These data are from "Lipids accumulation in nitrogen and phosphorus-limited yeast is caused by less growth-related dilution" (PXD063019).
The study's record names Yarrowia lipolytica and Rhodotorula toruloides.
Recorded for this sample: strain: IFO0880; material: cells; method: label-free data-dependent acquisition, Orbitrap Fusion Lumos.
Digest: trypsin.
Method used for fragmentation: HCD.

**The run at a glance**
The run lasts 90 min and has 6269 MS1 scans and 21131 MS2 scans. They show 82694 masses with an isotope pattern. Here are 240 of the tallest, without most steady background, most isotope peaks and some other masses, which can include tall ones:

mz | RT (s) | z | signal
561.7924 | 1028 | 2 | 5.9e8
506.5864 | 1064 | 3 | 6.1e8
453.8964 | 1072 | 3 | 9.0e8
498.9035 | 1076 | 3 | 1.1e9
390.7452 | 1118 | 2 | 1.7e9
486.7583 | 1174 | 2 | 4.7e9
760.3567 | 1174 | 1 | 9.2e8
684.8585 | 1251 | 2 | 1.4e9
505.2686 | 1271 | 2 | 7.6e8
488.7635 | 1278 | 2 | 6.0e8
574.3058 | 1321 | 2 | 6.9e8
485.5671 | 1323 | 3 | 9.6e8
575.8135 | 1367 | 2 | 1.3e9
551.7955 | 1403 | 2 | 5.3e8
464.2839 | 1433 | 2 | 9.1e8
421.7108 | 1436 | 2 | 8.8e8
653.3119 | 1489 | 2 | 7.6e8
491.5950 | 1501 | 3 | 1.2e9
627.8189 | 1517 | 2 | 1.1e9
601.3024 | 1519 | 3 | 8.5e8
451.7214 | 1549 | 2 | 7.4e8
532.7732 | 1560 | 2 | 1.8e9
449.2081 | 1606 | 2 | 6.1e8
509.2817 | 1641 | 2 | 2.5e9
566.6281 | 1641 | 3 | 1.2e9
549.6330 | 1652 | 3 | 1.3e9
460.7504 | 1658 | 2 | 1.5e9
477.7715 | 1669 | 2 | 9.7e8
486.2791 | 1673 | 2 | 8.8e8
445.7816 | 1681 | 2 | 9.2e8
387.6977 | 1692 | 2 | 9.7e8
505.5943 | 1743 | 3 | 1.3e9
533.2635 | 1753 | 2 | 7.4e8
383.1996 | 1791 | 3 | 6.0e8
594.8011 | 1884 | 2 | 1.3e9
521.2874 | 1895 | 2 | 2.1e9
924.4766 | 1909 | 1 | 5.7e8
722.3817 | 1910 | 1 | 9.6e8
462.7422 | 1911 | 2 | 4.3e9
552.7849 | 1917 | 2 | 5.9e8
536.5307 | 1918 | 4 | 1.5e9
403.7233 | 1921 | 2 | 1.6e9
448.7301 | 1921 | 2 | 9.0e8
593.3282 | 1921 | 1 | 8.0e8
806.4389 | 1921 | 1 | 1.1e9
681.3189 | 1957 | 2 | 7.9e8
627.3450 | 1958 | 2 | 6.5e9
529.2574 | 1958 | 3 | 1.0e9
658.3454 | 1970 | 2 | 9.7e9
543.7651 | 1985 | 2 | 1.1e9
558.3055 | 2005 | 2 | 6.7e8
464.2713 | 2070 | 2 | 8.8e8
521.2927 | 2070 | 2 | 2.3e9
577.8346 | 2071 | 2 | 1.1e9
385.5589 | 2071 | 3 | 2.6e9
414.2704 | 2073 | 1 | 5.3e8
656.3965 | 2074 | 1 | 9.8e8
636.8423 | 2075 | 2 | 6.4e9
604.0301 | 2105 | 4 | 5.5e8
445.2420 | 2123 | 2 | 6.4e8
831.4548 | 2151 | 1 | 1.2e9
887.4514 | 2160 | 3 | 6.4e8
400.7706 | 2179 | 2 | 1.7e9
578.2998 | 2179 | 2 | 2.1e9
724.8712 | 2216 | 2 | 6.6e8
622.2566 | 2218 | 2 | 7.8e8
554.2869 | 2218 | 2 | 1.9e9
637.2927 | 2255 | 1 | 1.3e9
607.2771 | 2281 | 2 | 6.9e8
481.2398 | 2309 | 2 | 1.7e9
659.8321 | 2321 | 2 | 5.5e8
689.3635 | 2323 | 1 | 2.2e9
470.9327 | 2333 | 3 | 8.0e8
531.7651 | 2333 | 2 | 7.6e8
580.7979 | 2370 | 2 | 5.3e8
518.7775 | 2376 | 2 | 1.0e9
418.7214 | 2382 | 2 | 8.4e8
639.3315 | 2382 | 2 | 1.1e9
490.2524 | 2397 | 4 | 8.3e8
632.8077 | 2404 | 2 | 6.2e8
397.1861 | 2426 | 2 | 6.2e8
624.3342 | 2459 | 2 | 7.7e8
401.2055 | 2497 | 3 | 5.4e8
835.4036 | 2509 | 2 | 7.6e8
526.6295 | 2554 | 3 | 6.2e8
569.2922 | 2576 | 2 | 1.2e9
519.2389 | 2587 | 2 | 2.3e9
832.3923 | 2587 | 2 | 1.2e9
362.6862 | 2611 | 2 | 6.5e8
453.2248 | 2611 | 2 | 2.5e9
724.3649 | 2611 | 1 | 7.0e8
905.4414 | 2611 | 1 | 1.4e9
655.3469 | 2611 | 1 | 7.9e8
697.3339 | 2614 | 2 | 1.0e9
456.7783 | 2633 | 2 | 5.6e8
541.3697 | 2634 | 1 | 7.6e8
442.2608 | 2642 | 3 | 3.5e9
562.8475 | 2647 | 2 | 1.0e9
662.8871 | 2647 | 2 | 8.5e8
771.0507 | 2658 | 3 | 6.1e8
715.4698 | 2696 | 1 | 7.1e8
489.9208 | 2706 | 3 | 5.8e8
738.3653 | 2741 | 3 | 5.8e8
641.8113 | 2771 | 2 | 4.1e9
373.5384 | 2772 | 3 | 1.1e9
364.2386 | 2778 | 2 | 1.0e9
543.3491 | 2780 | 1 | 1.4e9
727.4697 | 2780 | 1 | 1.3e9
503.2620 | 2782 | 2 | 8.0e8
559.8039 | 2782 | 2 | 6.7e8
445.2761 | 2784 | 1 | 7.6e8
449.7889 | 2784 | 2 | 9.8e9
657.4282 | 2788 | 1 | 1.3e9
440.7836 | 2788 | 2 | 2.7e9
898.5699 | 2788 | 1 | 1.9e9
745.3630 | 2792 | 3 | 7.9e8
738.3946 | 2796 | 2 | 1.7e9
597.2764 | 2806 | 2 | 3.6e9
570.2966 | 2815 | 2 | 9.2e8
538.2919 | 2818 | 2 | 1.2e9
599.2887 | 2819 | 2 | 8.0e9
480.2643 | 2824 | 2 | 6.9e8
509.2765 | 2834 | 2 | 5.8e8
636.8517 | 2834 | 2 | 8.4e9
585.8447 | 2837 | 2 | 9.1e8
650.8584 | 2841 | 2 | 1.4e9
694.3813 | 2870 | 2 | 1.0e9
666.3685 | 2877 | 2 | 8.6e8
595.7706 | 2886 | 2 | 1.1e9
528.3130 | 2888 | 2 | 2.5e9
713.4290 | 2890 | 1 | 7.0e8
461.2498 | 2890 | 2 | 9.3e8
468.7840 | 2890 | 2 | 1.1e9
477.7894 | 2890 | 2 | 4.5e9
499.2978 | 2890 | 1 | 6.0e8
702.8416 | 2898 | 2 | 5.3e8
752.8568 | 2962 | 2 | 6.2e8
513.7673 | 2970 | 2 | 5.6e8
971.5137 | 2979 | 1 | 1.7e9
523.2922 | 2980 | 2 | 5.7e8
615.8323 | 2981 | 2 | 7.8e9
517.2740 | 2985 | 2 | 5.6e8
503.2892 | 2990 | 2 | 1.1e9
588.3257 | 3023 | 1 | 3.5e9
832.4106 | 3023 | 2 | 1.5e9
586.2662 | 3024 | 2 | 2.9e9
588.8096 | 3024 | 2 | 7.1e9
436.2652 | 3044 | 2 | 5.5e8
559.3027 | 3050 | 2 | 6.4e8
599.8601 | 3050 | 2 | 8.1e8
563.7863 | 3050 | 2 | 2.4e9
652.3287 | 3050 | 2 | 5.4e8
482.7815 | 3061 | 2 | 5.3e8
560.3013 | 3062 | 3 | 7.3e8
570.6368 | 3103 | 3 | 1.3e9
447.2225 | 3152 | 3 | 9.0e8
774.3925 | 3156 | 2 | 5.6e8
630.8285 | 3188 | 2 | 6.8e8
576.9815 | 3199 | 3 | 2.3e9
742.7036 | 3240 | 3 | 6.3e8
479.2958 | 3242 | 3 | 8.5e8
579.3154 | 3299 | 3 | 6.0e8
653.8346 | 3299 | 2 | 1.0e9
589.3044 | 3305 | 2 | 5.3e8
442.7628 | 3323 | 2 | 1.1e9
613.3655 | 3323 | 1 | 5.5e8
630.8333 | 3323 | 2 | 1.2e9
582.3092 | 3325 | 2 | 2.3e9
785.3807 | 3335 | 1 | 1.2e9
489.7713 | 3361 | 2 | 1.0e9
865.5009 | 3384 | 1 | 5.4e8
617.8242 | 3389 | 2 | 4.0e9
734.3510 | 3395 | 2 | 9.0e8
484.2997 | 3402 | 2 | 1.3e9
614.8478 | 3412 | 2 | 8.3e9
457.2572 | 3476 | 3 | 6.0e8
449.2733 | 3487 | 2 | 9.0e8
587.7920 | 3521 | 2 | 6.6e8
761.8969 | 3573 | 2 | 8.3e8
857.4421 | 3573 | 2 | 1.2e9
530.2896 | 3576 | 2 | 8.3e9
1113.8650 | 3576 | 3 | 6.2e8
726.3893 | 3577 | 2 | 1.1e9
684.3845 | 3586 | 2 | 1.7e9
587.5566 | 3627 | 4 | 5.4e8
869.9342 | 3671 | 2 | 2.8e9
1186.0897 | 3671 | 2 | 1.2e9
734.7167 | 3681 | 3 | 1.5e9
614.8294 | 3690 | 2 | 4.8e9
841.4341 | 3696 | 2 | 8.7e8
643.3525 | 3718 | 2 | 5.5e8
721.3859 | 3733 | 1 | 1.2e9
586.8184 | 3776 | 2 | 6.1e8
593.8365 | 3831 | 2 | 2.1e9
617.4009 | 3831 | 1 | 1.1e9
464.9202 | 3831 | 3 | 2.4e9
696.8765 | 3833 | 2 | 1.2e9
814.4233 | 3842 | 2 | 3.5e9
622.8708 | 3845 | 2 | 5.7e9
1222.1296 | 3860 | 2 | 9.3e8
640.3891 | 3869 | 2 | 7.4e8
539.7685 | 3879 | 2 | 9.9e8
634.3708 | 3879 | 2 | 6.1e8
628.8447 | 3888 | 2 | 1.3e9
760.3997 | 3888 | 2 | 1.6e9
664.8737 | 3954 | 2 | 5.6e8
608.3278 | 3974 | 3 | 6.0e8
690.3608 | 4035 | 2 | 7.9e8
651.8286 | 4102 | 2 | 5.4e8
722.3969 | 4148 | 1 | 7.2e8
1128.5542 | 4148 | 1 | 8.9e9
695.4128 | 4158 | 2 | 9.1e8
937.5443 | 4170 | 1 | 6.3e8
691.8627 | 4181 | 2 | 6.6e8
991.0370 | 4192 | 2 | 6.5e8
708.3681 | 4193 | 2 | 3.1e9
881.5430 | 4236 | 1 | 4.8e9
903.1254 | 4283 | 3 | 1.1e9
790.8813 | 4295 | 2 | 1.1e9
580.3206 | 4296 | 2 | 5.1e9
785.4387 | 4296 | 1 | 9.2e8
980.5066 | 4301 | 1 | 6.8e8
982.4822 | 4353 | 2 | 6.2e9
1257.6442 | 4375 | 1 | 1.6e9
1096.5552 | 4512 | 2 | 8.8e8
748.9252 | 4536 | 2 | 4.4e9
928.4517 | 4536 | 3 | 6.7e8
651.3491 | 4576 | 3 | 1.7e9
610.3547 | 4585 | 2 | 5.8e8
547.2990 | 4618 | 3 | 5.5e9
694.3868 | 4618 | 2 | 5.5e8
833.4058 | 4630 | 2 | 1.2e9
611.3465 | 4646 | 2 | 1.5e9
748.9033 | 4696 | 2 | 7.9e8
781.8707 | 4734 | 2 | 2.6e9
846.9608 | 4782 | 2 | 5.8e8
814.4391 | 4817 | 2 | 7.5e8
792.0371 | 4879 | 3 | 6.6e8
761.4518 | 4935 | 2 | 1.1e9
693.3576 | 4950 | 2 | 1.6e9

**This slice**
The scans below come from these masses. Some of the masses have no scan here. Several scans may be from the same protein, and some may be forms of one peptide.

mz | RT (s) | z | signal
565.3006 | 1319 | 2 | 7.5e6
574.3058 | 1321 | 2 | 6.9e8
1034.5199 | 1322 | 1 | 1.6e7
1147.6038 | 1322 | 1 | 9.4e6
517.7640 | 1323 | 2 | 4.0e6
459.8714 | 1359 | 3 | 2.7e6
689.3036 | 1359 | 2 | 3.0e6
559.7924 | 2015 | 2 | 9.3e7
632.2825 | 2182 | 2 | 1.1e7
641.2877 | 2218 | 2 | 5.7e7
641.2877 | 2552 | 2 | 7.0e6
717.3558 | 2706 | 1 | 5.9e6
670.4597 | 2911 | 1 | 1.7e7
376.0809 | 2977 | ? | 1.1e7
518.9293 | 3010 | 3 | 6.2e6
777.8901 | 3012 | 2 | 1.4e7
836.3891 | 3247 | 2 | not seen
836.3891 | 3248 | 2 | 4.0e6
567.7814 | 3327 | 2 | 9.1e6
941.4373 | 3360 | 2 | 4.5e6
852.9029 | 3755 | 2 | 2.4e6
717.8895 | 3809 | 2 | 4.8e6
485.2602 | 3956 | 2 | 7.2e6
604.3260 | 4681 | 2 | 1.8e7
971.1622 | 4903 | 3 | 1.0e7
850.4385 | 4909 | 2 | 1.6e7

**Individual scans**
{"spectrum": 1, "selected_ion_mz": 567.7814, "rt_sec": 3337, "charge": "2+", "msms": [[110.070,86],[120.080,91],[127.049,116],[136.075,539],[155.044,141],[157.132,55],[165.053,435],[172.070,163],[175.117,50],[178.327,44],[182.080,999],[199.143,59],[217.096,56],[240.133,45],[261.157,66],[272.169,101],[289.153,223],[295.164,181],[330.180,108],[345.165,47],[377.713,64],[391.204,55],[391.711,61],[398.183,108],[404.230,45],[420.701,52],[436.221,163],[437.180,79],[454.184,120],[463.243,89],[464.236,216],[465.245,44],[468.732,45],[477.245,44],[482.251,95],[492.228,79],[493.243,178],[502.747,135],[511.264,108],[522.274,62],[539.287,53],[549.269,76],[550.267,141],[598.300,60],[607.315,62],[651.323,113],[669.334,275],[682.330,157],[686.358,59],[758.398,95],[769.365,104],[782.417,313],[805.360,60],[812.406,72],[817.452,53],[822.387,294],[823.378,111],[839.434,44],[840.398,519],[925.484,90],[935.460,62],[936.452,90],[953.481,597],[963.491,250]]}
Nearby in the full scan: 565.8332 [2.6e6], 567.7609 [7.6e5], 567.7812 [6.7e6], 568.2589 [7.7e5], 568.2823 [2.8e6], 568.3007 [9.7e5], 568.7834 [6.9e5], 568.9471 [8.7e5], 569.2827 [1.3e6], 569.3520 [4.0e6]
Ion assignments: imm. H = 110.070, imm. Y = 136.075, b2-NH3 = 155.044, b2 = 172.070, y1 = 182.080, y2 = 295.164, PYH internal = 398.183, b8^2+ = 420.701, b9-NH3^2+ = 468.732, b9^2+ = 477.245, y8^2+ = 482.251, PYHI internal = 511.264, PYHIS internal = 598.300, PYHISA internal = 669.334, b6 = 682.330, b7 = 769.365, a8 = 812.406, b8-H2O = 822.387, b8-NH3 = 823.378, b8 = 840.398, a9 = 925.484, b9-H2O = 935.460, b9-NH3 = 936.452, b9 = 953.481, y8 = 963.491
Suggested sequence: GNPYHISALY
Confidence: 0.98
From: BY PROTMAP: gi|472584788|gb|EMS22363.1| UDP-glucose:glycoprotein glucosyltransferase [Rhodosporidium toruloides NP11] gi|647401077|emb|CDR47046.1| RHTO0S13e05138g1_1 [Rhodosporidium toruloides] (FGENESH: predicted gene_18.98, A0A0K3CW64)

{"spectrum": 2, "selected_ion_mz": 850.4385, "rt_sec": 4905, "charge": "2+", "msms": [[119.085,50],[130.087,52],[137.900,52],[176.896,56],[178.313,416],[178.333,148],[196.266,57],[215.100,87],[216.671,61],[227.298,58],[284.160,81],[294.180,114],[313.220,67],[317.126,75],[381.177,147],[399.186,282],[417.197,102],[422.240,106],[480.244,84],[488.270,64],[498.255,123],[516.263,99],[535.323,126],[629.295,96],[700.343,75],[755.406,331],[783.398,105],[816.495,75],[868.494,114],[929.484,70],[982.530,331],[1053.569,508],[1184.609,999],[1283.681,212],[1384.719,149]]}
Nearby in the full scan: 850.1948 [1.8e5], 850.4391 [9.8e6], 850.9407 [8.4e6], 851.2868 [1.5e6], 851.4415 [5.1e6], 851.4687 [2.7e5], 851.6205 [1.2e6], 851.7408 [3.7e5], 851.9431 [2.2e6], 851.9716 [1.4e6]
Ion assignments: y1-NH3 = 130.087, b2 = 215.100, y2 = 294.180, MAN internal = 317.126, b4-H2O = 399.186, b4 = 417.197, y3 = 422.240, a5 = 488.270, b5-H2O = 498.255, b5 = 516.263, y4 = 535.323, b6-H2O = 629.295, y6 = 755.406, y7 = 868.494, y8 = 982.530, y9 = 1053.569, y10 = 1184.609, y11 = 1283.681, y12 = 1384.719
Suggested sequence: VDTTVMANLGYLQFK
Confidence: 0.99
From: BY PROTMAP: gi|472584788|gb|EMS22363.1| UDP-glucose:glycoprotein glucosyltransferase [Rhodosporidium toruloides NP11] gi|647401077|emb|CDR47046.1| RHTO0S13e05138g1_1 [Rhodosporidium toruloides] (FGENESH: predicted gene_18.98, A0A0K3CW64)

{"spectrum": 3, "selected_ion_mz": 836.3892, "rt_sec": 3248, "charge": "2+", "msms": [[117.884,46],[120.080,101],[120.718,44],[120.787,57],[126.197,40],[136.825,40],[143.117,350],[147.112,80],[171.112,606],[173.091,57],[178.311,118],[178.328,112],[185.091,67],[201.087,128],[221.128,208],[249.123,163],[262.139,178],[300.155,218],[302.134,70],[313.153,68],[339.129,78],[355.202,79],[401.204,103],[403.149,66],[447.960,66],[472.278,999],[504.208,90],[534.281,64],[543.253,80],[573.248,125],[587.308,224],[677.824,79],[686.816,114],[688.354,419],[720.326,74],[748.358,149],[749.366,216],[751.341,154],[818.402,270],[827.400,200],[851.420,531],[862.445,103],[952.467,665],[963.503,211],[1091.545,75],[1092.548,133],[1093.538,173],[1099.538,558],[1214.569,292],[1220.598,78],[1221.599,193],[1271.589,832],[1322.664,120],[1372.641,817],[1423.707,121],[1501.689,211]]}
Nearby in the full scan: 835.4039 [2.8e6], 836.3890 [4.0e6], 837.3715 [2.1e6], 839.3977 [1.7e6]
Ion assignments: imm. F = 120.080, a2 = 143.117, y1 = 147.112, b2 = 171.112, AE-CO internal = 173.091, AE internal = 201.087, FT-CO internal = 221.128, FT internal = 249.123, y2 = 262.139, b3 = 300.155, AET internal = 302.134, b4 = 401.204, ETGN[Deamidated] internal = 403.149, y4 = 472.278, b6 = 573.248, y5 = 587.308, y12-H2O^2+ = 677.824, y12^2+ = 686.816, y6 = 688.354, b7 = 720.326, y13^2+ = 751.341, parent-H2O^2+ = 827.400, y7 = 851.420, y8 = 952.467, y9 = 1099.538, y10 = 1214.569, y11 = 1271.589, y12 = 1372.641, y13 = 1501.689
Suggested sequence: VAETGN[Deamidated]FTYTDPIDK
Confidence: 0.99
From: phosphoglucomutase (alpha-D-glucose-1,6-bisphosphate-dependent) (FGENESH: predicted gene_11.240, A0A0K3CLR6)

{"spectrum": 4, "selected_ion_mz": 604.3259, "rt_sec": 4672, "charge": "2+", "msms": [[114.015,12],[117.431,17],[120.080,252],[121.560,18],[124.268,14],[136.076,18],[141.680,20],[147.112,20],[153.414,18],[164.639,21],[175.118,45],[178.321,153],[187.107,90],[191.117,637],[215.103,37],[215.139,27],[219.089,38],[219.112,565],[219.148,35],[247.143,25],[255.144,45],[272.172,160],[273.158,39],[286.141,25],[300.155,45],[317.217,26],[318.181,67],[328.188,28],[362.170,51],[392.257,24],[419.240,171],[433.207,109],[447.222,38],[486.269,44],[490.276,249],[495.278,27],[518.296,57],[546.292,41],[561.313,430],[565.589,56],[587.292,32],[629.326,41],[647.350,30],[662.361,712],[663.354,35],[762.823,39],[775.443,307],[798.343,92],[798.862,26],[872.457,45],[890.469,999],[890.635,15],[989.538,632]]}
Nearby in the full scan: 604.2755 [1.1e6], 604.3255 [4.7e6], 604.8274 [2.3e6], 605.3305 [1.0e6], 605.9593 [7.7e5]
Ion assignments: imm. F = 120.080, y1 = 175.118, VD-CO internal = 187.107, a2 = 191.117, VD internal = 215.103, LT internal = 215.139, b2 = 219.112, FV-CO internal = 219.148, FV internal = 247.143, y2-NH3 = 255.144, y2 = 272.172, b3 = 318.181, VDL internal = 328.188, FVD internal = 362.170, y3 = 419.240, b4 = 433.207, y9-H2O^2+ = 486.269, y4 = 490.276, y9^2+ = 495.278, a5 = 518.296, b5 = 546.292, y5 = 561.313, b6-H2O = 629.326, y6 = 662.361, y7 = 775.443, y8-H2O = 872.457, y8 = 890.469, y9 = 989.538
Suggested sequence: AFVDLTAAFPR
Confidence: 0.99
From: BY PROTMAP: gi|472584788|gb|EMS22363.1| UDP-glucose:glycoprotein glucosyltransferase [Rhodosporidium toruloides NP11] gi|647401077|emb|CDR47046.1| RHTO0S13e05138g1_1 [Rhodosporidium toruloides] (FGENESH: predicted gene_18.98, A0A0K3CW64)

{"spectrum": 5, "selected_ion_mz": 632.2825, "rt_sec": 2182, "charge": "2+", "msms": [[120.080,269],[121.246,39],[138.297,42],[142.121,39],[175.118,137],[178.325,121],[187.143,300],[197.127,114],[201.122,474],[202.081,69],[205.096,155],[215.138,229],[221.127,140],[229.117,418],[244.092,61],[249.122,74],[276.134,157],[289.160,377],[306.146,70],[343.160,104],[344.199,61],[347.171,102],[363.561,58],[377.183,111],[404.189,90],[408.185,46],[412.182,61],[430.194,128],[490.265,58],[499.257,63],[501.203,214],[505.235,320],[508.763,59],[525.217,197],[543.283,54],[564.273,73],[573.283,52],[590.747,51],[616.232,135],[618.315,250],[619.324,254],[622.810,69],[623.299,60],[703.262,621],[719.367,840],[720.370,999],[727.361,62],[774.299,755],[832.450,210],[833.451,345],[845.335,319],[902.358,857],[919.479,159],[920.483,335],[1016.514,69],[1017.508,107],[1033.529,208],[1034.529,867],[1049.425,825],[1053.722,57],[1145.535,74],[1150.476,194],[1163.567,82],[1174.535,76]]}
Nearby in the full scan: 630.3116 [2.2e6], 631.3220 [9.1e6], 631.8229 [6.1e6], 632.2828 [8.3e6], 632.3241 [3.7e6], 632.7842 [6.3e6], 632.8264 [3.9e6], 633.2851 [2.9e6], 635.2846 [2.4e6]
Ion assignments: imm. F = 120.080, y1 = 175.118, a2 = 187.143, b2-H2O = 197.127, b2 = 215.138, FGA internal = 276.134, TFG internal = 306.146, b3-H2O = 344.199, FGAA internal = 347.171, TFGA internal = 377.183, b5 = 490.265, y5 = 501.203, y11^2+ = 525.217, y6 = 616.232, y7 = 703.262, y8 = 774.299, y9 = 845.335, y10 = 902.358, y11 = 1049.425, y12 = 1150.476
Suggested sequence: ITFGAASDGD[Dehydrated]GDR
Confidence: 0.75
Next best: ITFGAASDGDGD[Dehydrated]R (0.10); other (0.15)
Too few site-determining ions to place the modification firmly.
From: phosphoglucomutase (alpha-D-glucose-1,6-bisphosphate-dependent) (FGENESH: predicted gene_11.240, A0A0K3CLR6)

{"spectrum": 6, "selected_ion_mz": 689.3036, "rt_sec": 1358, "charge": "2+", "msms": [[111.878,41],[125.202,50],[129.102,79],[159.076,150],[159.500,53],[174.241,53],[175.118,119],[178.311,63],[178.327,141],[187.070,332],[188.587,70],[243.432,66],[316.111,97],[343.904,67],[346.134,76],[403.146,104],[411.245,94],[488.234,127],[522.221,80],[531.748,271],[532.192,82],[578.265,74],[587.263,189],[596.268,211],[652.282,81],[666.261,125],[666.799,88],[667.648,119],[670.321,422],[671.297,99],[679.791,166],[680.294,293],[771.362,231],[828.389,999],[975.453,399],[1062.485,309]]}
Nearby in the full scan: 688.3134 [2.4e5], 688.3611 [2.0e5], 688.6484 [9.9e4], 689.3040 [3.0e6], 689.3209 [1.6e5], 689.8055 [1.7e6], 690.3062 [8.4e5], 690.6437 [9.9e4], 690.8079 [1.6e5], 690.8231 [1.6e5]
Ion assignments: a2 = 159.076, y1 = 175.118, b2 = 187.070, b3 = 316.111, b4 = 403.146, y3 = 411.245, y9^2+ = 488.234, y10^2+ = 531.748, b5-H2O = 532.192, y11-H2O^2+ = 587.263, y11^2+ = 596.268, y12-NH3^2+ = 652.282, y6 = 670.321, parent-H2O^2+ = 680.294, y7 = 771.362, y8 = 828.389, y9 = 975.453, y10 = 1062.485
Suggested sequence: GEESFGTGSDHVR
Confidence: 0.99
From: phosphoglucomutase (alpha-D-glucose-1,6-bisphosphate-dependent) (FGENESH: predicted gene_11.240, A0A0K3CLR6)

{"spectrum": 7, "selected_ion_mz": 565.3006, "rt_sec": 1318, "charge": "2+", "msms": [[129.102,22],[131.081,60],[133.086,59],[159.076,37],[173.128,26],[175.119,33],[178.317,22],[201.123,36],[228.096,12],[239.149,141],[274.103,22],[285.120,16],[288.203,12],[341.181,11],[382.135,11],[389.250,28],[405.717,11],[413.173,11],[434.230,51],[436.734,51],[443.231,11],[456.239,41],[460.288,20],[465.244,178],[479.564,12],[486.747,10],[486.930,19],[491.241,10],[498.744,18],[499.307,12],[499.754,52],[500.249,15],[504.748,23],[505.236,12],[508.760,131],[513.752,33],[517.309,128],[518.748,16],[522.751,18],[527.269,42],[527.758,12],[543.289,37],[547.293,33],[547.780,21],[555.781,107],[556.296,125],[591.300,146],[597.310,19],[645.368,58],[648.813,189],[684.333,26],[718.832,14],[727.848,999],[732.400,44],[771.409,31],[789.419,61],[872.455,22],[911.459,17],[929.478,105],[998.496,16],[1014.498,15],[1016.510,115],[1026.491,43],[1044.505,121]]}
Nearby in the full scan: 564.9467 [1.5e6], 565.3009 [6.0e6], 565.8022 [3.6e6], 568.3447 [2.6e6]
Ion assignments: a2 = 173.128, y1 = 175.119, b2 = 201.123, SGT[Dehydrated] internal = 228.096, SGT[Dehydrated]G internal = 285.120, y2 = 288.203, b4 = 341.181, y3 = 389.250, y9^2+ = 436.734, y10-H2O^2+ = 456.239, y4 = 460.288, y10^2+ = 465.244, y11-H2O^2+ = 499.754, y11-NH3^2+ = 500.249, y11^2+ = 508.760, y5 = 517.309, parent-H2O^2+ = 556.296, y6 = 645.368, y7 = 732.400, y8-H2O = 771.409, y8 = 789.419, y9 = 872.455, y10 = 929.478, y11-H2O = 998.496, y11 = 1016.510
Suggested sequence: LSGT[Dehydrated]GSQGATIR
Confidence: 0.90
From: phosphoglucomutase (alpha-D-glucose-1,6-bisphosphate-dependent) (FGENESH: predicted gene_11.240, A0A0K3CLR6)

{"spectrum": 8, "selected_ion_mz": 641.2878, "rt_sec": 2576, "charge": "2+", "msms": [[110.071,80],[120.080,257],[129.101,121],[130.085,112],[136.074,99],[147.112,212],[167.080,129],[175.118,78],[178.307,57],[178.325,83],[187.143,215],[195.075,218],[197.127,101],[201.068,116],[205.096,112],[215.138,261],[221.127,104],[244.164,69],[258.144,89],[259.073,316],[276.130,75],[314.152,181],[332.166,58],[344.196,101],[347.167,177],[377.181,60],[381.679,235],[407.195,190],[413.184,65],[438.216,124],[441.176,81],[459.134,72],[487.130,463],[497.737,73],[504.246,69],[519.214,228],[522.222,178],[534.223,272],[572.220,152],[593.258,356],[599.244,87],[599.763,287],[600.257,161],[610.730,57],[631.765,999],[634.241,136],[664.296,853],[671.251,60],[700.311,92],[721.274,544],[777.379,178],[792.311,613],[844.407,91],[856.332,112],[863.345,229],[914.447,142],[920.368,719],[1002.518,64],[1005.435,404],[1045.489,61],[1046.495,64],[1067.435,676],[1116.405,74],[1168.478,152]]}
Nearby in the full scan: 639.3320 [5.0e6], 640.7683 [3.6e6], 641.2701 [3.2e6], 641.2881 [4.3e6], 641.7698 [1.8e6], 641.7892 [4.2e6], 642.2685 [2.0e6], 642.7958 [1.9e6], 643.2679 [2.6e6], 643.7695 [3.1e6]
Ion assignments: imm. F = 120.080, y1 = 175.118, a2 = 187.143, b2-H2O = 197.127, b2 = 215.138, b3-H2O = 344.196, y3 = 347.167, TFGA internal = 377.181, y5 = 519.214, y11^2+ = 534.223, y6 = 634.241, y7 = 721.274, y8 = 792.311, y9 = 863.345, y10 = 920.368, y11 = 1067.435, y12 = 1168.478
Suggested sequence: ITFGAASDGDGDR
Confidence: 0.99
From: phosphoglucomutase (alpha-D-glucose-1,6-bisphosphate-dependent) (FGENESH: predicted gene_11.240, A0A0K3CLR6)

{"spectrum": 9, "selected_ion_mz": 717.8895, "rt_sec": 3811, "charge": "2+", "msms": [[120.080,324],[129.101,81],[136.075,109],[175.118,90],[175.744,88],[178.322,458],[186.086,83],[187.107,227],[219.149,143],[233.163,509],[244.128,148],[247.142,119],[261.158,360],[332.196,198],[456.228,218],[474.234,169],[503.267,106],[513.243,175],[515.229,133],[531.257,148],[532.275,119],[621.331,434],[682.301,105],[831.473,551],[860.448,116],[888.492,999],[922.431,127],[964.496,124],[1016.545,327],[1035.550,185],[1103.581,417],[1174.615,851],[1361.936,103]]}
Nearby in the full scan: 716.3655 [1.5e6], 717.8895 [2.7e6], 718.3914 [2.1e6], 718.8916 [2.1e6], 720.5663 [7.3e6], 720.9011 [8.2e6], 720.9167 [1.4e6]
Ion assignments: imm. F = 120.080, y1 = 175.118, QG internal = 186.086, a2 = 233.163, b2 = 261.158, b3 = 332.196, y5 = 621.331, y7 = 831.473, y8 = 888.492, y9 = 1016.545, y10 = 1103.581, y11 = 1174.615
Suggested sequence: FIASQGPLPTTFR
Confidence: 0.99
From: protein-tyrosine-phosphatase (AAT19DRAFT_14522, A0A2T0A857)

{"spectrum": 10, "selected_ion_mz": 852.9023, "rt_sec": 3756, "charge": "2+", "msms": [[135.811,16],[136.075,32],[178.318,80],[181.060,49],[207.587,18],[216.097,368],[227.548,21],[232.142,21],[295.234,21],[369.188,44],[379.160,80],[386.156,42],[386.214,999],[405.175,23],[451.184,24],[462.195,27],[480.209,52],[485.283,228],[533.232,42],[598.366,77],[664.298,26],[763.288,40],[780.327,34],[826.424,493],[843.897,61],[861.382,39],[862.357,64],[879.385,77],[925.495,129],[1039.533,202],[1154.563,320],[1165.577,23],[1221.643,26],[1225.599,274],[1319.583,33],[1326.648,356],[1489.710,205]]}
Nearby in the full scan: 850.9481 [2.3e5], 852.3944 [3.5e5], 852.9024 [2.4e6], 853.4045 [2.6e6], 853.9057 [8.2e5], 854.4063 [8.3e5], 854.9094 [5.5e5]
Ion assignments: imm. Y = 136.075, b2 = 216.097, y2 = 232.142, y4-NH3 = 369.188, b3 = 379.160, y4 = 386.214, YTAD internal = 451.184, b4-H2O = 462.195, b4 = 480.209, y5 = 485.283, b5-H2O = 533.232, y6 = 598.366, b7-NH3 = 763.288, y7 = 826.424, parent-H2O^2+ = 843.897, b8-H2O = 861.382, b8-NH3 = 862.357, b8 = 879.385, y8 = 925.495, y9 = 1039.533, y10 = 1154.563, y11 = 1225.599, b11 = 1319.583, y12 = 1326.648, y13 = 1489.710
Suggested sequence: SQYTADNVC[Nethylmaleimide]IVPGGR
Confidence: 0.99
From: Aminotransferase (AAT19DRAFT_10152, A0A2S9ZZX2)

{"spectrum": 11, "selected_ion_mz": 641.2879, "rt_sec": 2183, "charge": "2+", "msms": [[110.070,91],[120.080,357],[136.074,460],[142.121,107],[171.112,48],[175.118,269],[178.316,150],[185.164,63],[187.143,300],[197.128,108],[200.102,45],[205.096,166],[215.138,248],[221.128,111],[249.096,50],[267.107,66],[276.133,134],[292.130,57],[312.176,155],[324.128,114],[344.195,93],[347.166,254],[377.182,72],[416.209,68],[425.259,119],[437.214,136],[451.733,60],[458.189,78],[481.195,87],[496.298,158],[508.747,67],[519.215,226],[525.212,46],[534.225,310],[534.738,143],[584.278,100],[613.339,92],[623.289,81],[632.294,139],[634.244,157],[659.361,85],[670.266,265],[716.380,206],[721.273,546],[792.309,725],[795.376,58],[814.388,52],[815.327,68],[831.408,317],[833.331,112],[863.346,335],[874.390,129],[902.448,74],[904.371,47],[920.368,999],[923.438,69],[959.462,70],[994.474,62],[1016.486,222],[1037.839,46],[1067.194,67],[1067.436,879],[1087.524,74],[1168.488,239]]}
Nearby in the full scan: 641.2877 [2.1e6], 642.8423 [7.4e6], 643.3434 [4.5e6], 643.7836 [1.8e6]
Same precursor as scan 8, but 7 min earlier. The peaks in common include that scan's y6, y7, y8, y9, y10, y11, y11^2+ and y12.
Ion assignments: imm. F = 120.080, y1 = 175.118, a2 = 187.143, b2-H2O = 197.128, GAA internal = 200.102, FG internal = 205.096, b2 = 215.138, FGA internal = 276.133, b3-H2O = 344.195, y3 = 347.166, TFGA internal = 377.182, y5 = 519.215, y11-H2O^2+ = 525.212, y11^2+ = 534.225, y6 = 634.244, y7 = 721.273, y8 = 792.309, y9 = 863.346, y10 = 920.368, y11 = 1067.436, y12 = 1168.488
Suggested sequence: ITFGAASDGDGDR
Confidence: 0.99
From: phosphoglucomutase (alpha-D-glucose-1,6-bisphosphate-dependent) (FGENESH: predicted gene_11.240, A0A0K3CLR6)

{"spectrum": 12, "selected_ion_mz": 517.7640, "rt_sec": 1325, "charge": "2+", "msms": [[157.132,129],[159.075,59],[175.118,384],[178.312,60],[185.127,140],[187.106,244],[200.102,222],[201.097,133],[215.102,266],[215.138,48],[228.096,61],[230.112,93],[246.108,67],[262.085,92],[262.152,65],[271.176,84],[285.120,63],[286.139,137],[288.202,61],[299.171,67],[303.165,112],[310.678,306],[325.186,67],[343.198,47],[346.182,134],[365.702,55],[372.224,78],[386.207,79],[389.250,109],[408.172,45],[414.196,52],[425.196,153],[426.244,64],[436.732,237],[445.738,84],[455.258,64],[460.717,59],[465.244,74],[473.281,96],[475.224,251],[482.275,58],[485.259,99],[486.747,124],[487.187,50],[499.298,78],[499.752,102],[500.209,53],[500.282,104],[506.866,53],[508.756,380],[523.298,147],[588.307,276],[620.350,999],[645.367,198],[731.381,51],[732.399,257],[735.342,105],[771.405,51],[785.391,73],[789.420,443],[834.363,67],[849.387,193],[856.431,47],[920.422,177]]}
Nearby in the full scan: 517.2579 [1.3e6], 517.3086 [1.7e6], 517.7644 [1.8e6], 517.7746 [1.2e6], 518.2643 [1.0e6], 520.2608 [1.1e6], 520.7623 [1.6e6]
Relative to scan 7, this peptide measures about 95.07 Da lighter. Shared peaks include that scan's y1, y2, y3, y6, y7 and y8. Shifted by that mass: scan 7's b4 to 246.108 (b3 here).
Ion assignments: y1 = 175.118, b3-H2O = 228.096, GAT internal = 230.112, b3 = 246.108, y2-NH3 = 271.176, b4-H2O = 285.120, y2 = 288.202, GATI internal = 343.198, y3-NH3 = 372.224, y8-H2O^2+ = 386.207, y3 = 389.250, y9-H2O^2+ = 436.732, y9^2+ = 445.738, y10-H2O^2+ = 465.244, y5-H2O = 499.298, b6-H2O = 500.209, y5-NH3 = 500.282, parent-H2O^2+ = 508.756, y6 = 645.367, y7 = 732.399, y8-H2O = 771.405, y8 = 789.420
Suggested sequence: SGTGSQGATIR
Confidence: 0.99
From: phosphoglucomutase (alpha-D-glucose-1,6-bisphosphate-dependent) (FGENESH: predicted gene_11.240, A0A0K3CLR6)

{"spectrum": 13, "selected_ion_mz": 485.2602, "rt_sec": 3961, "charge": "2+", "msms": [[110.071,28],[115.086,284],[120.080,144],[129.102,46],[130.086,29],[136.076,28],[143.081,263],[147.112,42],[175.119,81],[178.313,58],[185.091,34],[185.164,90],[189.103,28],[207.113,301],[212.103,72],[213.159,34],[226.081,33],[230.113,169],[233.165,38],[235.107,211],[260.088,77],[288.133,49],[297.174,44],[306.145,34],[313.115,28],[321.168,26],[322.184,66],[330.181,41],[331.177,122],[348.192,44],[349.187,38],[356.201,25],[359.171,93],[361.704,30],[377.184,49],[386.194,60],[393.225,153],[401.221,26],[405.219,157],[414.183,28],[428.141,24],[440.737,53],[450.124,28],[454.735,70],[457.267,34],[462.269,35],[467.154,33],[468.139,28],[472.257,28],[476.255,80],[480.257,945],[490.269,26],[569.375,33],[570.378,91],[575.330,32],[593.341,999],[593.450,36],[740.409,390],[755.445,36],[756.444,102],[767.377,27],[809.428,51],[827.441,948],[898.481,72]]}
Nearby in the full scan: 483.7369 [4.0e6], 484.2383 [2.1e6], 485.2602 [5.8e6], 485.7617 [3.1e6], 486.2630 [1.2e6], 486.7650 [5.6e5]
Ion assignments: a2 = 115.086, imm. F = 120.080, b2 = 143.081, y1 = 175.119, SF-CO internal = 207.113, b3-H2O = 212.103, b3 = 230.113, SF internal = 235.107, ASF-H2O internal = 288.133, y5^2+ = 297.174, ASF internal = 306.145, y2 = 322.184, SFL-H2O internal = 330.181, SFL internal = 348.192, a4 = 349.187, b4-H2O = 359.171, y6-H2O^2+ = 361.704, b4 = 377.184, y3 = 393.225, y7-H2O^2+ = 405.219, y8-H2O^2+ = 440.737, a5 = 462.269, b5-H2O = 472.257, parent-H2O^2+ = 476.255, y4 = 480.257, b5 = 490.269, y5-H2O = 575.330, y5 = 593.341, y6 = 740.409, y7-H2O = 809.428, y7 = 827.441, y8 = 898.481
Suggested sequence: AASFLSAFR
Confidence: 0.99
From: phosphoglucomutase (alpha-D-glucose-1,6-bisphosphate-dependent) (FGENESH: predicted gene_11.240, A0A0K3CLR6)

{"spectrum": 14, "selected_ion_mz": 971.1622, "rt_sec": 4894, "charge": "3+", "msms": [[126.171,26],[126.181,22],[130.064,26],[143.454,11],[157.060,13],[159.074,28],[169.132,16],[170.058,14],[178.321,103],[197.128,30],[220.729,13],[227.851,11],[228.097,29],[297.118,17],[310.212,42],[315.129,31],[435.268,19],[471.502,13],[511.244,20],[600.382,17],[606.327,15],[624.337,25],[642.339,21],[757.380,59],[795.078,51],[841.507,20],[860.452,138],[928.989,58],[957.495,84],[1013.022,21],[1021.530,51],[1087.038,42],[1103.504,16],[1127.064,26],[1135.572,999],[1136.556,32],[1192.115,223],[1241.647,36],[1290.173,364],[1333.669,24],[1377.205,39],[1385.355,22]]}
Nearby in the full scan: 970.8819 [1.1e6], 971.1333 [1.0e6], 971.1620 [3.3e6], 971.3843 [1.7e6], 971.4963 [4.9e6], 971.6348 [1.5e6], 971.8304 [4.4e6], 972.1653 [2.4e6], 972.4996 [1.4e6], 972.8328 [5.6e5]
Ion assignments: b2 = 159.074, PV-CO internal = 169.132, PV internal = 197.128, b3-H2O = 228.097, PVL internal = 310.212, b4-H2O = 315.129, y3 = 435.268, b6-H2O = 511.244, b7-H2O = 624.337, b7 = 642.339, y16^2+ = 928.989, y17^2+ = 957.495, y18-NH3^2+ = 1013.022, y18^2+ = 1021.530, y19^2+ = 1087.038, y20-NH3^2+ = 1127.064, y20^2+ = 1135.572, y21^2+ = 1192.115, y22^2+ = 1241.647, y23^2+ = 1290.173, y24^2+ = 1333.669, y25^2+ = 1377.205
Suggested sequence: SASSPVLPMQGPPPRPTSWSTTVDIFR
Confidence: 0.90
From: FGENESH: predicted gene_2.420 protein (FGENESH: predicted gene_2.420, A0A0K3CA39)

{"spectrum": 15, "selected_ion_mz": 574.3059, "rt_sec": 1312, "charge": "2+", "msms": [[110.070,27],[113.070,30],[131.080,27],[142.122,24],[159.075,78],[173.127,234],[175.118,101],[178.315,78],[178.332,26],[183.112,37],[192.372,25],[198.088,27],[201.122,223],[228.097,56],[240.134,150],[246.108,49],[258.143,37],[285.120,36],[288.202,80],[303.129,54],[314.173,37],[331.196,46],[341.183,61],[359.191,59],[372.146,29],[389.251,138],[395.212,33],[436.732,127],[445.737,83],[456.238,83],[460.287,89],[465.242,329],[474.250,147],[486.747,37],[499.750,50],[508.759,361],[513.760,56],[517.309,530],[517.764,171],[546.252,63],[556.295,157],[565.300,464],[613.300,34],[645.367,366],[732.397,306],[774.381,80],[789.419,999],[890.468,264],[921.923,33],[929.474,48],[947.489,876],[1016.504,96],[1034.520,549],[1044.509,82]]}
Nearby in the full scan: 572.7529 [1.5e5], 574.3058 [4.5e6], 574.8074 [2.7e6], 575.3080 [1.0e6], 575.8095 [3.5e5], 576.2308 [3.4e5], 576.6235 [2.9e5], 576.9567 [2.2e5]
Relative to scan 7, this peptide measures about 18.01 Da heavier. Recurring here: that scan's y1, y2, y3, y4, y5, y6, y7 and y8. Shifted by that mass, divided by the ion's charge: scan 7's b4 to 359.191, y9 to 890.468, y9^2+ to 445.737, y10 to 947.489, y10^2+ to 474.250.
Ion assignments: GT-CO internal = 131.080, GT internal = 159.075, a2 = 173.127, y1 = 175.118, b2-H2O = 183.112, b2 = 201.122, SGT-H2O internal = 228.097, b3-H2O = 240.134, SGT internal = 246.108, b3 = 258.143, y2 = 288.202, SGTG internal = 303.129, a4 = 331.196, b4-H2O = 341.183, b4 = 359.191, y3 = 389.251, y8^2+ = 395.212, y9-H2O^2+ = 436.732, y9^2+ = 445.737, y4 = 460.287, y10-H2O^2+ = 465.242, y10^2+ = 474.250, y11-H2O^2+ = 508.759, y5 = 517.309, y11^2+ = 517.764, parent-H2O^2+ = 565.300, b7-H2O = 613.300, y6 = 645.367, y7 = 732.397, y8 = 789.419, y9 = 890.468, y10-H2O = 929.474, y10 = 947.489, y11-H2O = 1016.504, y11 = 1034.520
Suggested sequence: LSGTGSQGATIR
Confidence: 0.99
From: phosphoglucomutase (alpha-D-glucose-1,6-bisphosphate-dependent) (FGENESH: predicted gene_11.240, A0A0K3CLR6)

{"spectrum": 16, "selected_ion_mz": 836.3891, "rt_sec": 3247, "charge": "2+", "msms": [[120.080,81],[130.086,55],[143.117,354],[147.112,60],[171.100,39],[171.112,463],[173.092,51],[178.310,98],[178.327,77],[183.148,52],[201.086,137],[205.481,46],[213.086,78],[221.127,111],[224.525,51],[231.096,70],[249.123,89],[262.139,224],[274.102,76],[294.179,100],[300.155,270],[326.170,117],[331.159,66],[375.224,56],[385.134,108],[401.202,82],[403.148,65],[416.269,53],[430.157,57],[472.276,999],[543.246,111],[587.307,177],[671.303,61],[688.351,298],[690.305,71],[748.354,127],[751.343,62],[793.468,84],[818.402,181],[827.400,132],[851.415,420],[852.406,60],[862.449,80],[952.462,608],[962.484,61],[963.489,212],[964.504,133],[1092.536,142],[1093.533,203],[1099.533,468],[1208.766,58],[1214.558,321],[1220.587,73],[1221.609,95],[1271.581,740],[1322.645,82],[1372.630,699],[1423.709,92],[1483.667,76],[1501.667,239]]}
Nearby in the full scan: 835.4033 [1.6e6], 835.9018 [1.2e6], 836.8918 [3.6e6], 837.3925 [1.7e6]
Same precursor as scan 3 and at about the same time. Recurring here: scan 3's y7, y8, y9, y10, y11, y12, y13 and y13^2+.
Ion assignments: imm. F = 120.080, y1-NH3 = 130.086, a2 = 143.117, y1 = 147.112, b2 = 171.112, AE-CO internal = 173.092, AE internal = 201.086, DP internal = 213.086, FT-CO internal = 221.127, ET internal = 231.096, FT internal = 249.123, y2 = 262.139, TGN[Deamidated] internal = 274.102, b3 = 300.155, DPI internal = 326.170, y3 = 375.224, b4 = 401.202, ETGN[Deamidated] internal = 403.148, y4 = 472.276, y5 = 587.307, y6 = 688.351, y13^2+ = 751.343, y7 = 851.415, y8 = 952.462, y9 = 1099.533, y10 = 1214.558, y11 = 1271.581, y12 = 1372.630, y13-H2O = 1483.667, y13 = 1501.667
Suggested sequence: VAETGN[Deamidated]FTYTDPIDK
Confidence: 0.99
From: phosphoglucomutase (alpha-D-glucose-1,6-bisphosphate-dependent) (FGENESH: predicted gene_11.240, A0A0K3CLR6)

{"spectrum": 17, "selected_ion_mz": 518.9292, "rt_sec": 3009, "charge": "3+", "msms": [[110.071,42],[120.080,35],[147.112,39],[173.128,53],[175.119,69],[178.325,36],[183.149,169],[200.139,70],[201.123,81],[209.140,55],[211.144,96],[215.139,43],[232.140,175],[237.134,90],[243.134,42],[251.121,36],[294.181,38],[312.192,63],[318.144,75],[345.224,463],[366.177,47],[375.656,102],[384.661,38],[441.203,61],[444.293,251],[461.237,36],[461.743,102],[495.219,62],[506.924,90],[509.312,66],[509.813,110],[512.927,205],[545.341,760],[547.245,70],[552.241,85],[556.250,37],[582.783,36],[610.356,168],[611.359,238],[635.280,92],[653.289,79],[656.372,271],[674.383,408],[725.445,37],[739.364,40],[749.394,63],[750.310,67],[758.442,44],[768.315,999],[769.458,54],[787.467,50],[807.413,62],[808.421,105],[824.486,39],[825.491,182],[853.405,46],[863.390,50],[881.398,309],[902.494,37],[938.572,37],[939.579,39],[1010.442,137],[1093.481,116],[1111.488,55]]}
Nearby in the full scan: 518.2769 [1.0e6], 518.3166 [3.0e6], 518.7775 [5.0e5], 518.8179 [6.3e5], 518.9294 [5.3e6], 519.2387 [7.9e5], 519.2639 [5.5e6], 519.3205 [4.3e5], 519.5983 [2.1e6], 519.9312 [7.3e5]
Ion assignments: imm. H = 110.071, TV-CO internal = 173.128, y1 = 175.119, TV internal = 201.123, a2 = 209.140, LE-CO internal = 215.139, y2 = 232.140, b2 = 237.134, LE internal = 243.134, b6-H2O^2+ = 318.144, y3 = 345.224, b3 = 366.177, b7-H2O^2+ = 375.656, b7^2+ = 384.661, b8^2+ = 441.203, y4 = 444.293, b4 = 495.219, parent-H2O^3+ = 512.927, y5 = 545.341, b10-H2O^2+ = 547.245, b5 = 552.241, b10^2+ = 556.250, b6-H2O = 635.280, b6 = 653.289, y6-H2O = 656.372, y6 = 674.383, b7-H2O = 750.310, b7 = 768.315, y7-H2O = 769.458, y7 = 787.467, a8 = 853.405, b8-H2O = 863.390, b8 = 881.398, y8 = 902.494, b9 = 1010.442, b10-H2O = 1093.481, b10 = 1111.488
Suggested sequence: HVEEGTDLETVIGR
Confidence: 0.99
From: Aminotransferase (AAT19DRAFT_10152, A0A2S9ZZX2)

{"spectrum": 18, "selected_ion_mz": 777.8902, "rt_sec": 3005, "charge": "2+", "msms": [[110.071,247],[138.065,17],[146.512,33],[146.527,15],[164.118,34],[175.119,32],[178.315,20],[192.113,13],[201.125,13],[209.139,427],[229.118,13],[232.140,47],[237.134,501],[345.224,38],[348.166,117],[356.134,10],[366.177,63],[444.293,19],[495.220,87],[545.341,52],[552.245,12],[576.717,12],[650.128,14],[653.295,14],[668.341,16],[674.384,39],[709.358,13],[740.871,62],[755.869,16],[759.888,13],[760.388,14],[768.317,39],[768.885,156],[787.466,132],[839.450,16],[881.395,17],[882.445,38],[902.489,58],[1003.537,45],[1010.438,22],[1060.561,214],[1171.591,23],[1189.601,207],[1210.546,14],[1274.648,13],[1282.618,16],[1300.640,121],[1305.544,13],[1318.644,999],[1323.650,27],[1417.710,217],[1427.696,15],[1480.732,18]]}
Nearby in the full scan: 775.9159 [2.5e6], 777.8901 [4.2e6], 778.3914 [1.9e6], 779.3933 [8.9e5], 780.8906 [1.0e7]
Same neutral mass as scan 17, in a different charge state and at about the same time. Shared peaks include scan 17's y1, y2, y3, y4, y5, y6, y7 and y8.
Ion assignments: imm. H = 110.071, y1 = 175.119, TV internal = 201.125, a2 = 209.139, VE internal = 229.118, y2 = 232.140, b2 = 237.134, y3 = 345.224, b3-H2O = 348.166, b3 = 366.177, y4 = 444.293, b4 = 495.220, y5 = 545.341, b5 = 552.245, b6 = 653.295, y6 = 674.384, y13^2+ = 709.358, b7 = 768.317, parent-H2O^2+ = 768.885, y7 = 787.466, b8 = 881.395, y8 = 902.489, y9 = 1003.537, b9 = 1010.438, y10 = 1060.561, y11-H2O = 1171.591, y11 = 1189.601, b11 = 1210.546, y12-H2O = 1300.640, y12 = 1318.644, b12 = 1323.650, y13 = 1417.710
Suggested sequence: HVEEGTDLETVIGR
Confidence: 0.99
From: Aminotransferase (AAT19DRAFT_10152, A0A2S9ZZX2)

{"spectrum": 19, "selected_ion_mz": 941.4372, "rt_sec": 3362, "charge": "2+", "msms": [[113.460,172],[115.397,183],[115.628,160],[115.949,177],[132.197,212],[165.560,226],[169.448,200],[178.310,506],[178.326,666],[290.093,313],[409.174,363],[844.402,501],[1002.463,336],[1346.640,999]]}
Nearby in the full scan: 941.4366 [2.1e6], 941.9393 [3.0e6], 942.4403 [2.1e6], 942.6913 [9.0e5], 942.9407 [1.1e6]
Ion assignments: b3 = 290.093, y8 = 844.402, y10 = 1002.463, y14 = 1346.640
Suggested sequence: SSDFVGSSLSATSSSTSFK
Confidence: 0.60
Next best: other (0.40)
From: phosphoglucomutase (alpha-D-glucose-1,6-bisphosphate-dependent) (FGENESH: predicted gene_11.240, A0A0K3CLR6), if the peptide is right

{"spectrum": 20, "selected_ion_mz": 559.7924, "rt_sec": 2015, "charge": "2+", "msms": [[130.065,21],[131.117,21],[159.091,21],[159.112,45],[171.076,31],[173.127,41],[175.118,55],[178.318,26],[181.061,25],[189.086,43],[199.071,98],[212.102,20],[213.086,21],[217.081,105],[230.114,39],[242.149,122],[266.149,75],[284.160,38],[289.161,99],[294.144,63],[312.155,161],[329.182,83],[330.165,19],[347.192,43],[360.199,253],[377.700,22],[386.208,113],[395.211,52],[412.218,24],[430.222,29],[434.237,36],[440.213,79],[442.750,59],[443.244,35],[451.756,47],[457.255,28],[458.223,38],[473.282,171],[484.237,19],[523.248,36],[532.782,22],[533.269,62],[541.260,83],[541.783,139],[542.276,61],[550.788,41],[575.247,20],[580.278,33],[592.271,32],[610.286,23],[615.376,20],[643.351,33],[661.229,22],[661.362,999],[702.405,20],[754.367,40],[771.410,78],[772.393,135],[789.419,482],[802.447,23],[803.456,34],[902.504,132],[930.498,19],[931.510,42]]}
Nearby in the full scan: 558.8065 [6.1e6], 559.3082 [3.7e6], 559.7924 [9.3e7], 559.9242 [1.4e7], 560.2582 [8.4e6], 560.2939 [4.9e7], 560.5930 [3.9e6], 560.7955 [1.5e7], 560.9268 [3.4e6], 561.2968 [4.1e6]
Ion assignments: y1 = 175.118, a2 = 189.086, b2-H2O = 199.071, QT-H2O internal = 212.102, b2 = 217.081, QT internal = 230.114, LQ internal = 242.149, y2 = 289.161, b3-H2O = 312.155, SLQ internal = 329.182, b3 = 330.165, y3 = 360.199, y7-H2O^2+ = 386.208, y7^2+ = 395.211, b4-H2O = 440.213, y8-H2O^2+ = 442.750, y8-NH3^2+ = 443.244, y8^2+ = 451.756, b4 = 458.223, y4 = 473.282, b5-H2O = 541.260, parent-H2O^2+ = 550.788, y6-H2O = 643.351, y6 = 661.362, y7-H2O = 771.410, y7-NH3 = 772.393, y7 = 789.419, y8 = 902.504
Suggested sequence: ESLQTSLANR
Confidence: 0.99
From: BY PROTMAP: gi|472584788|gb|EMS22363.1| UDP-glucose:glycoprotein glucosyltransferase [Rhodosporidium toruloides NP11] gi|647401077|emb|CDR47046.1| RHTO0S13e05138g1_1 [Rhodosporidium toruloides] (FGENESH: predicted gene_18.98, A0A0K3CW64)

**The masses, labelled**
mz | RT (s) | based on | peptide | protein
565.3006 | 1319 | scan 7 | LSGT[Dehydrated]GSQGATIR | phosphoglucomutase (alpha-D-glucose-1,6-bisphosphate-dependent) (A0A0K3CLR6)
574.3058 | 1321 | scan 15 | LSGTGSQGATIR | phosphoglucomutase (alpha-D-glucose-1,6-bisphosphate-dependent) (A0A0K3CLR6)
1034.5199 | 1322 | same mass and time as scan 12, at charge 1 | SGTGSQGATIR | phosphoglucomutase (alpha-D-glucose-1,6-bisphosphate-dependent) (A0A0K3CLR6)
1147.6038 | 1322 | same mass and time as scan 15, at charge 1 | LSGTGSQGATIR | phosphoglucomutase (alpha-D-glucose-1,6-bisphosphate-dependent) (A0A0K3CLR6)
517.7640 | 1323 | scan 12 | SGTGSQGATIR | phosphoglucomutase (alpha-D-glucose-1,6-bisphosphate-dependent) (A0A0K3CLR6)
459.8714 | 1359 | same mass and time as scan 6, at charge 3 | GEESFGTGSDHVR | phosphoglucomutase (alpha-D-glucose-1,6-bisphosphate-dependent) (A0A0K3CLR6)
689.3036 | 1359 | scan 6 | GEESFGTGSDHVR | phosphoglucomutase (alpha-D-glucose-1,6-bisphosphate-dependent) (A0A0K3CLR6)
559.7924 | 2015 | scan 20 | ESLQTSLANR | BY PROTMAP: gi|472584788|gb|EMS22363.1| UDP-glucose:glycoprotein glucosyltransferase [Rhodosporidium toruloides NP11] gi|647401077|emb|CDR47046.1| RHTO0S13e05138g1_1 [Rhodosporidium toruloides] (A0A0K3CW64)
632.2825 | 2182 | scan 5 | ITFGAASDGD[Dehydrated]GDR (site uncertain) | phosphoglucomutase (alpha-D-glucose-1,6-bisphosphate-dependent) (A0A0K3CLR6)
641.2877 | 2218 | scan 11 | ITFGAASDGDGDR | phosphoglucomutase (alpha-D-glucose-1,6-bisphosphate-dependent) (A0A0K3CLR6)
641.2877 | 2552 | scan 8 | ITFGAASDGDGDR | phosphoglucomutase (alpha-D-glucose-1,6-bisphosphate-dependent) (A0A0K3CLR6)
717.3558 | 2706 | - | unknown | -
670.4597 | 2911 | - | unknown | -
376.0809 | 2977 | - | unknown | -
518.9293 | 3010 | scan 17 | HVEEGTDLETVIGR | Aminotransferase (A0A2S9ZZX2)
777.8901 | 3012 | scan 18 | HVEEGTDLETVIGR | Aminotransferase (A0A2S9ZZX2)
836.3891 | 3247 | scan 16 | VAETGN[Deamidated]FTYTDPIDK | phosphoglucomutase (alpha-D-glucose-1,6-bisphosphate-dependent) (A0A0K3CLR6)
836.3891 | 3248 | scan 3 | VAETGN[Deamidated]FTYTDPIDK | phosphoglucomutase (alpha-D-glucose-1,6-bisphosphate-dependent) (A0A0K3CLR6)
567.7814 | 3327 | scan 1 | GNPYHISALY | BY PROTMAP: gi|472584788|gb|EMS22363.1| UDP-glucose:glycoprotein glucosyltransferase [Rhodosporidium toruloides NP11] gi|647401077|emb|CDR47046.1| RHTO0S13e05138g1_1 [Rhodosporidium toruloides] (A0A0K3CW64)
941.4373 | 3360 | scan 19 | SSDFVGSSLSATSSSTSFK (uncertain) | phosphoglucomutase (alpha-D-glucose-1,6-bisphosphate-dependent) (A0A0K3CLR6), if the peptide is right
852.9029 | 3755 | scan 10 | SQYTADNVC[Nethylmaleimide]IVPGGR | Aminotransferase (A0A2S9ZZX2)
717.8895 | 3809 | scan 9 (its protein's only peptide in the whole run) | FIASQGPLPTTFR | protein-tyrosine-phosphatase (A0A2T0A857) (rests on one peptide)
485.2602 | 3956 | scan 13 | AASFLSAFR | phosphoglucomutase (alpha-D-glucose-1,6-bisphosphate-dependent) (A0A0K3CLR6)
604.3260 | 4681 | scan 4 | AFVDLTAAFPR | BY PROTMAP: gi|472584788|gb|EMS22363.1| UDP-glucose:glycoprotein glucosyltransferase [Rhodosporidium toruloides NP11] gi|647401077|emb|CDR47046.1| RHTO0S13e05138g1_1 [Rhodosporidium toruloides] (A0A0K3CW64)
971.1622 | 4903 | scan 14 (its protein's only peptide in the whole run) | SASSPVLPMQGPPPRPTSWSTTVDIFR | FGENESH: predicted gene_2.420 protein (A0A0K3CA39) (rests on one peptide)
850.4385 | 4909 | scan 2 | VDTTVMANLGYLQFK | BY PROTMAP: gi|472584788|gb|EMS22363.1| UDP-glucose:glycoprotein glucosyltransferase [Rhodosporidium toruloides NP11] gi|647401077|emb|CDR47046.1| RHTO0S13e05138g1_1 [Rhodosporidium toruloides] (A0A0K3CW64)

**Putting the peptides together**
- Scans 1, 2, 4 and 20: 4 peptides of BY PROTMAP: gi|472584788|gb|EMS22363.1| UDP-glucose:glycoprotein glucosyltransferase [Rhodosporidium toruloides NP11] gi|647401077|emb|CDR47046.1| RHTO0S13e05138g1_1 [Rhodosporidium toruloides] (FGENESH: predicted gene_18.98, A0A0K3CW64). These scans cover residues 128-137, 387-397, 1237-1251 and 1516-1525 of its 1693 residues.
- Scans 3, 5, 6, 7, 8, 11, 12, 13, 15 and 16: 6 peptides of phosphoglucomutase (alpha-D-glucose-1,6-bisphosphate-dependent) (FGENESH: predicted gene_11.240, A0A0K3CLR6). These scans cover residues 261-269, 1494-1506, 1587-1599, 1686-1700 and 1722-1733 of its 2206 residues. Scan 19 may belong here too.
- Scans 10, 17 and 18: 2 peptides of Aminotransferase (AAT19DRAFT_10152, A0A2S9ZZX2). These scans cover residues 143-157 and 466-479 of its 483 residues.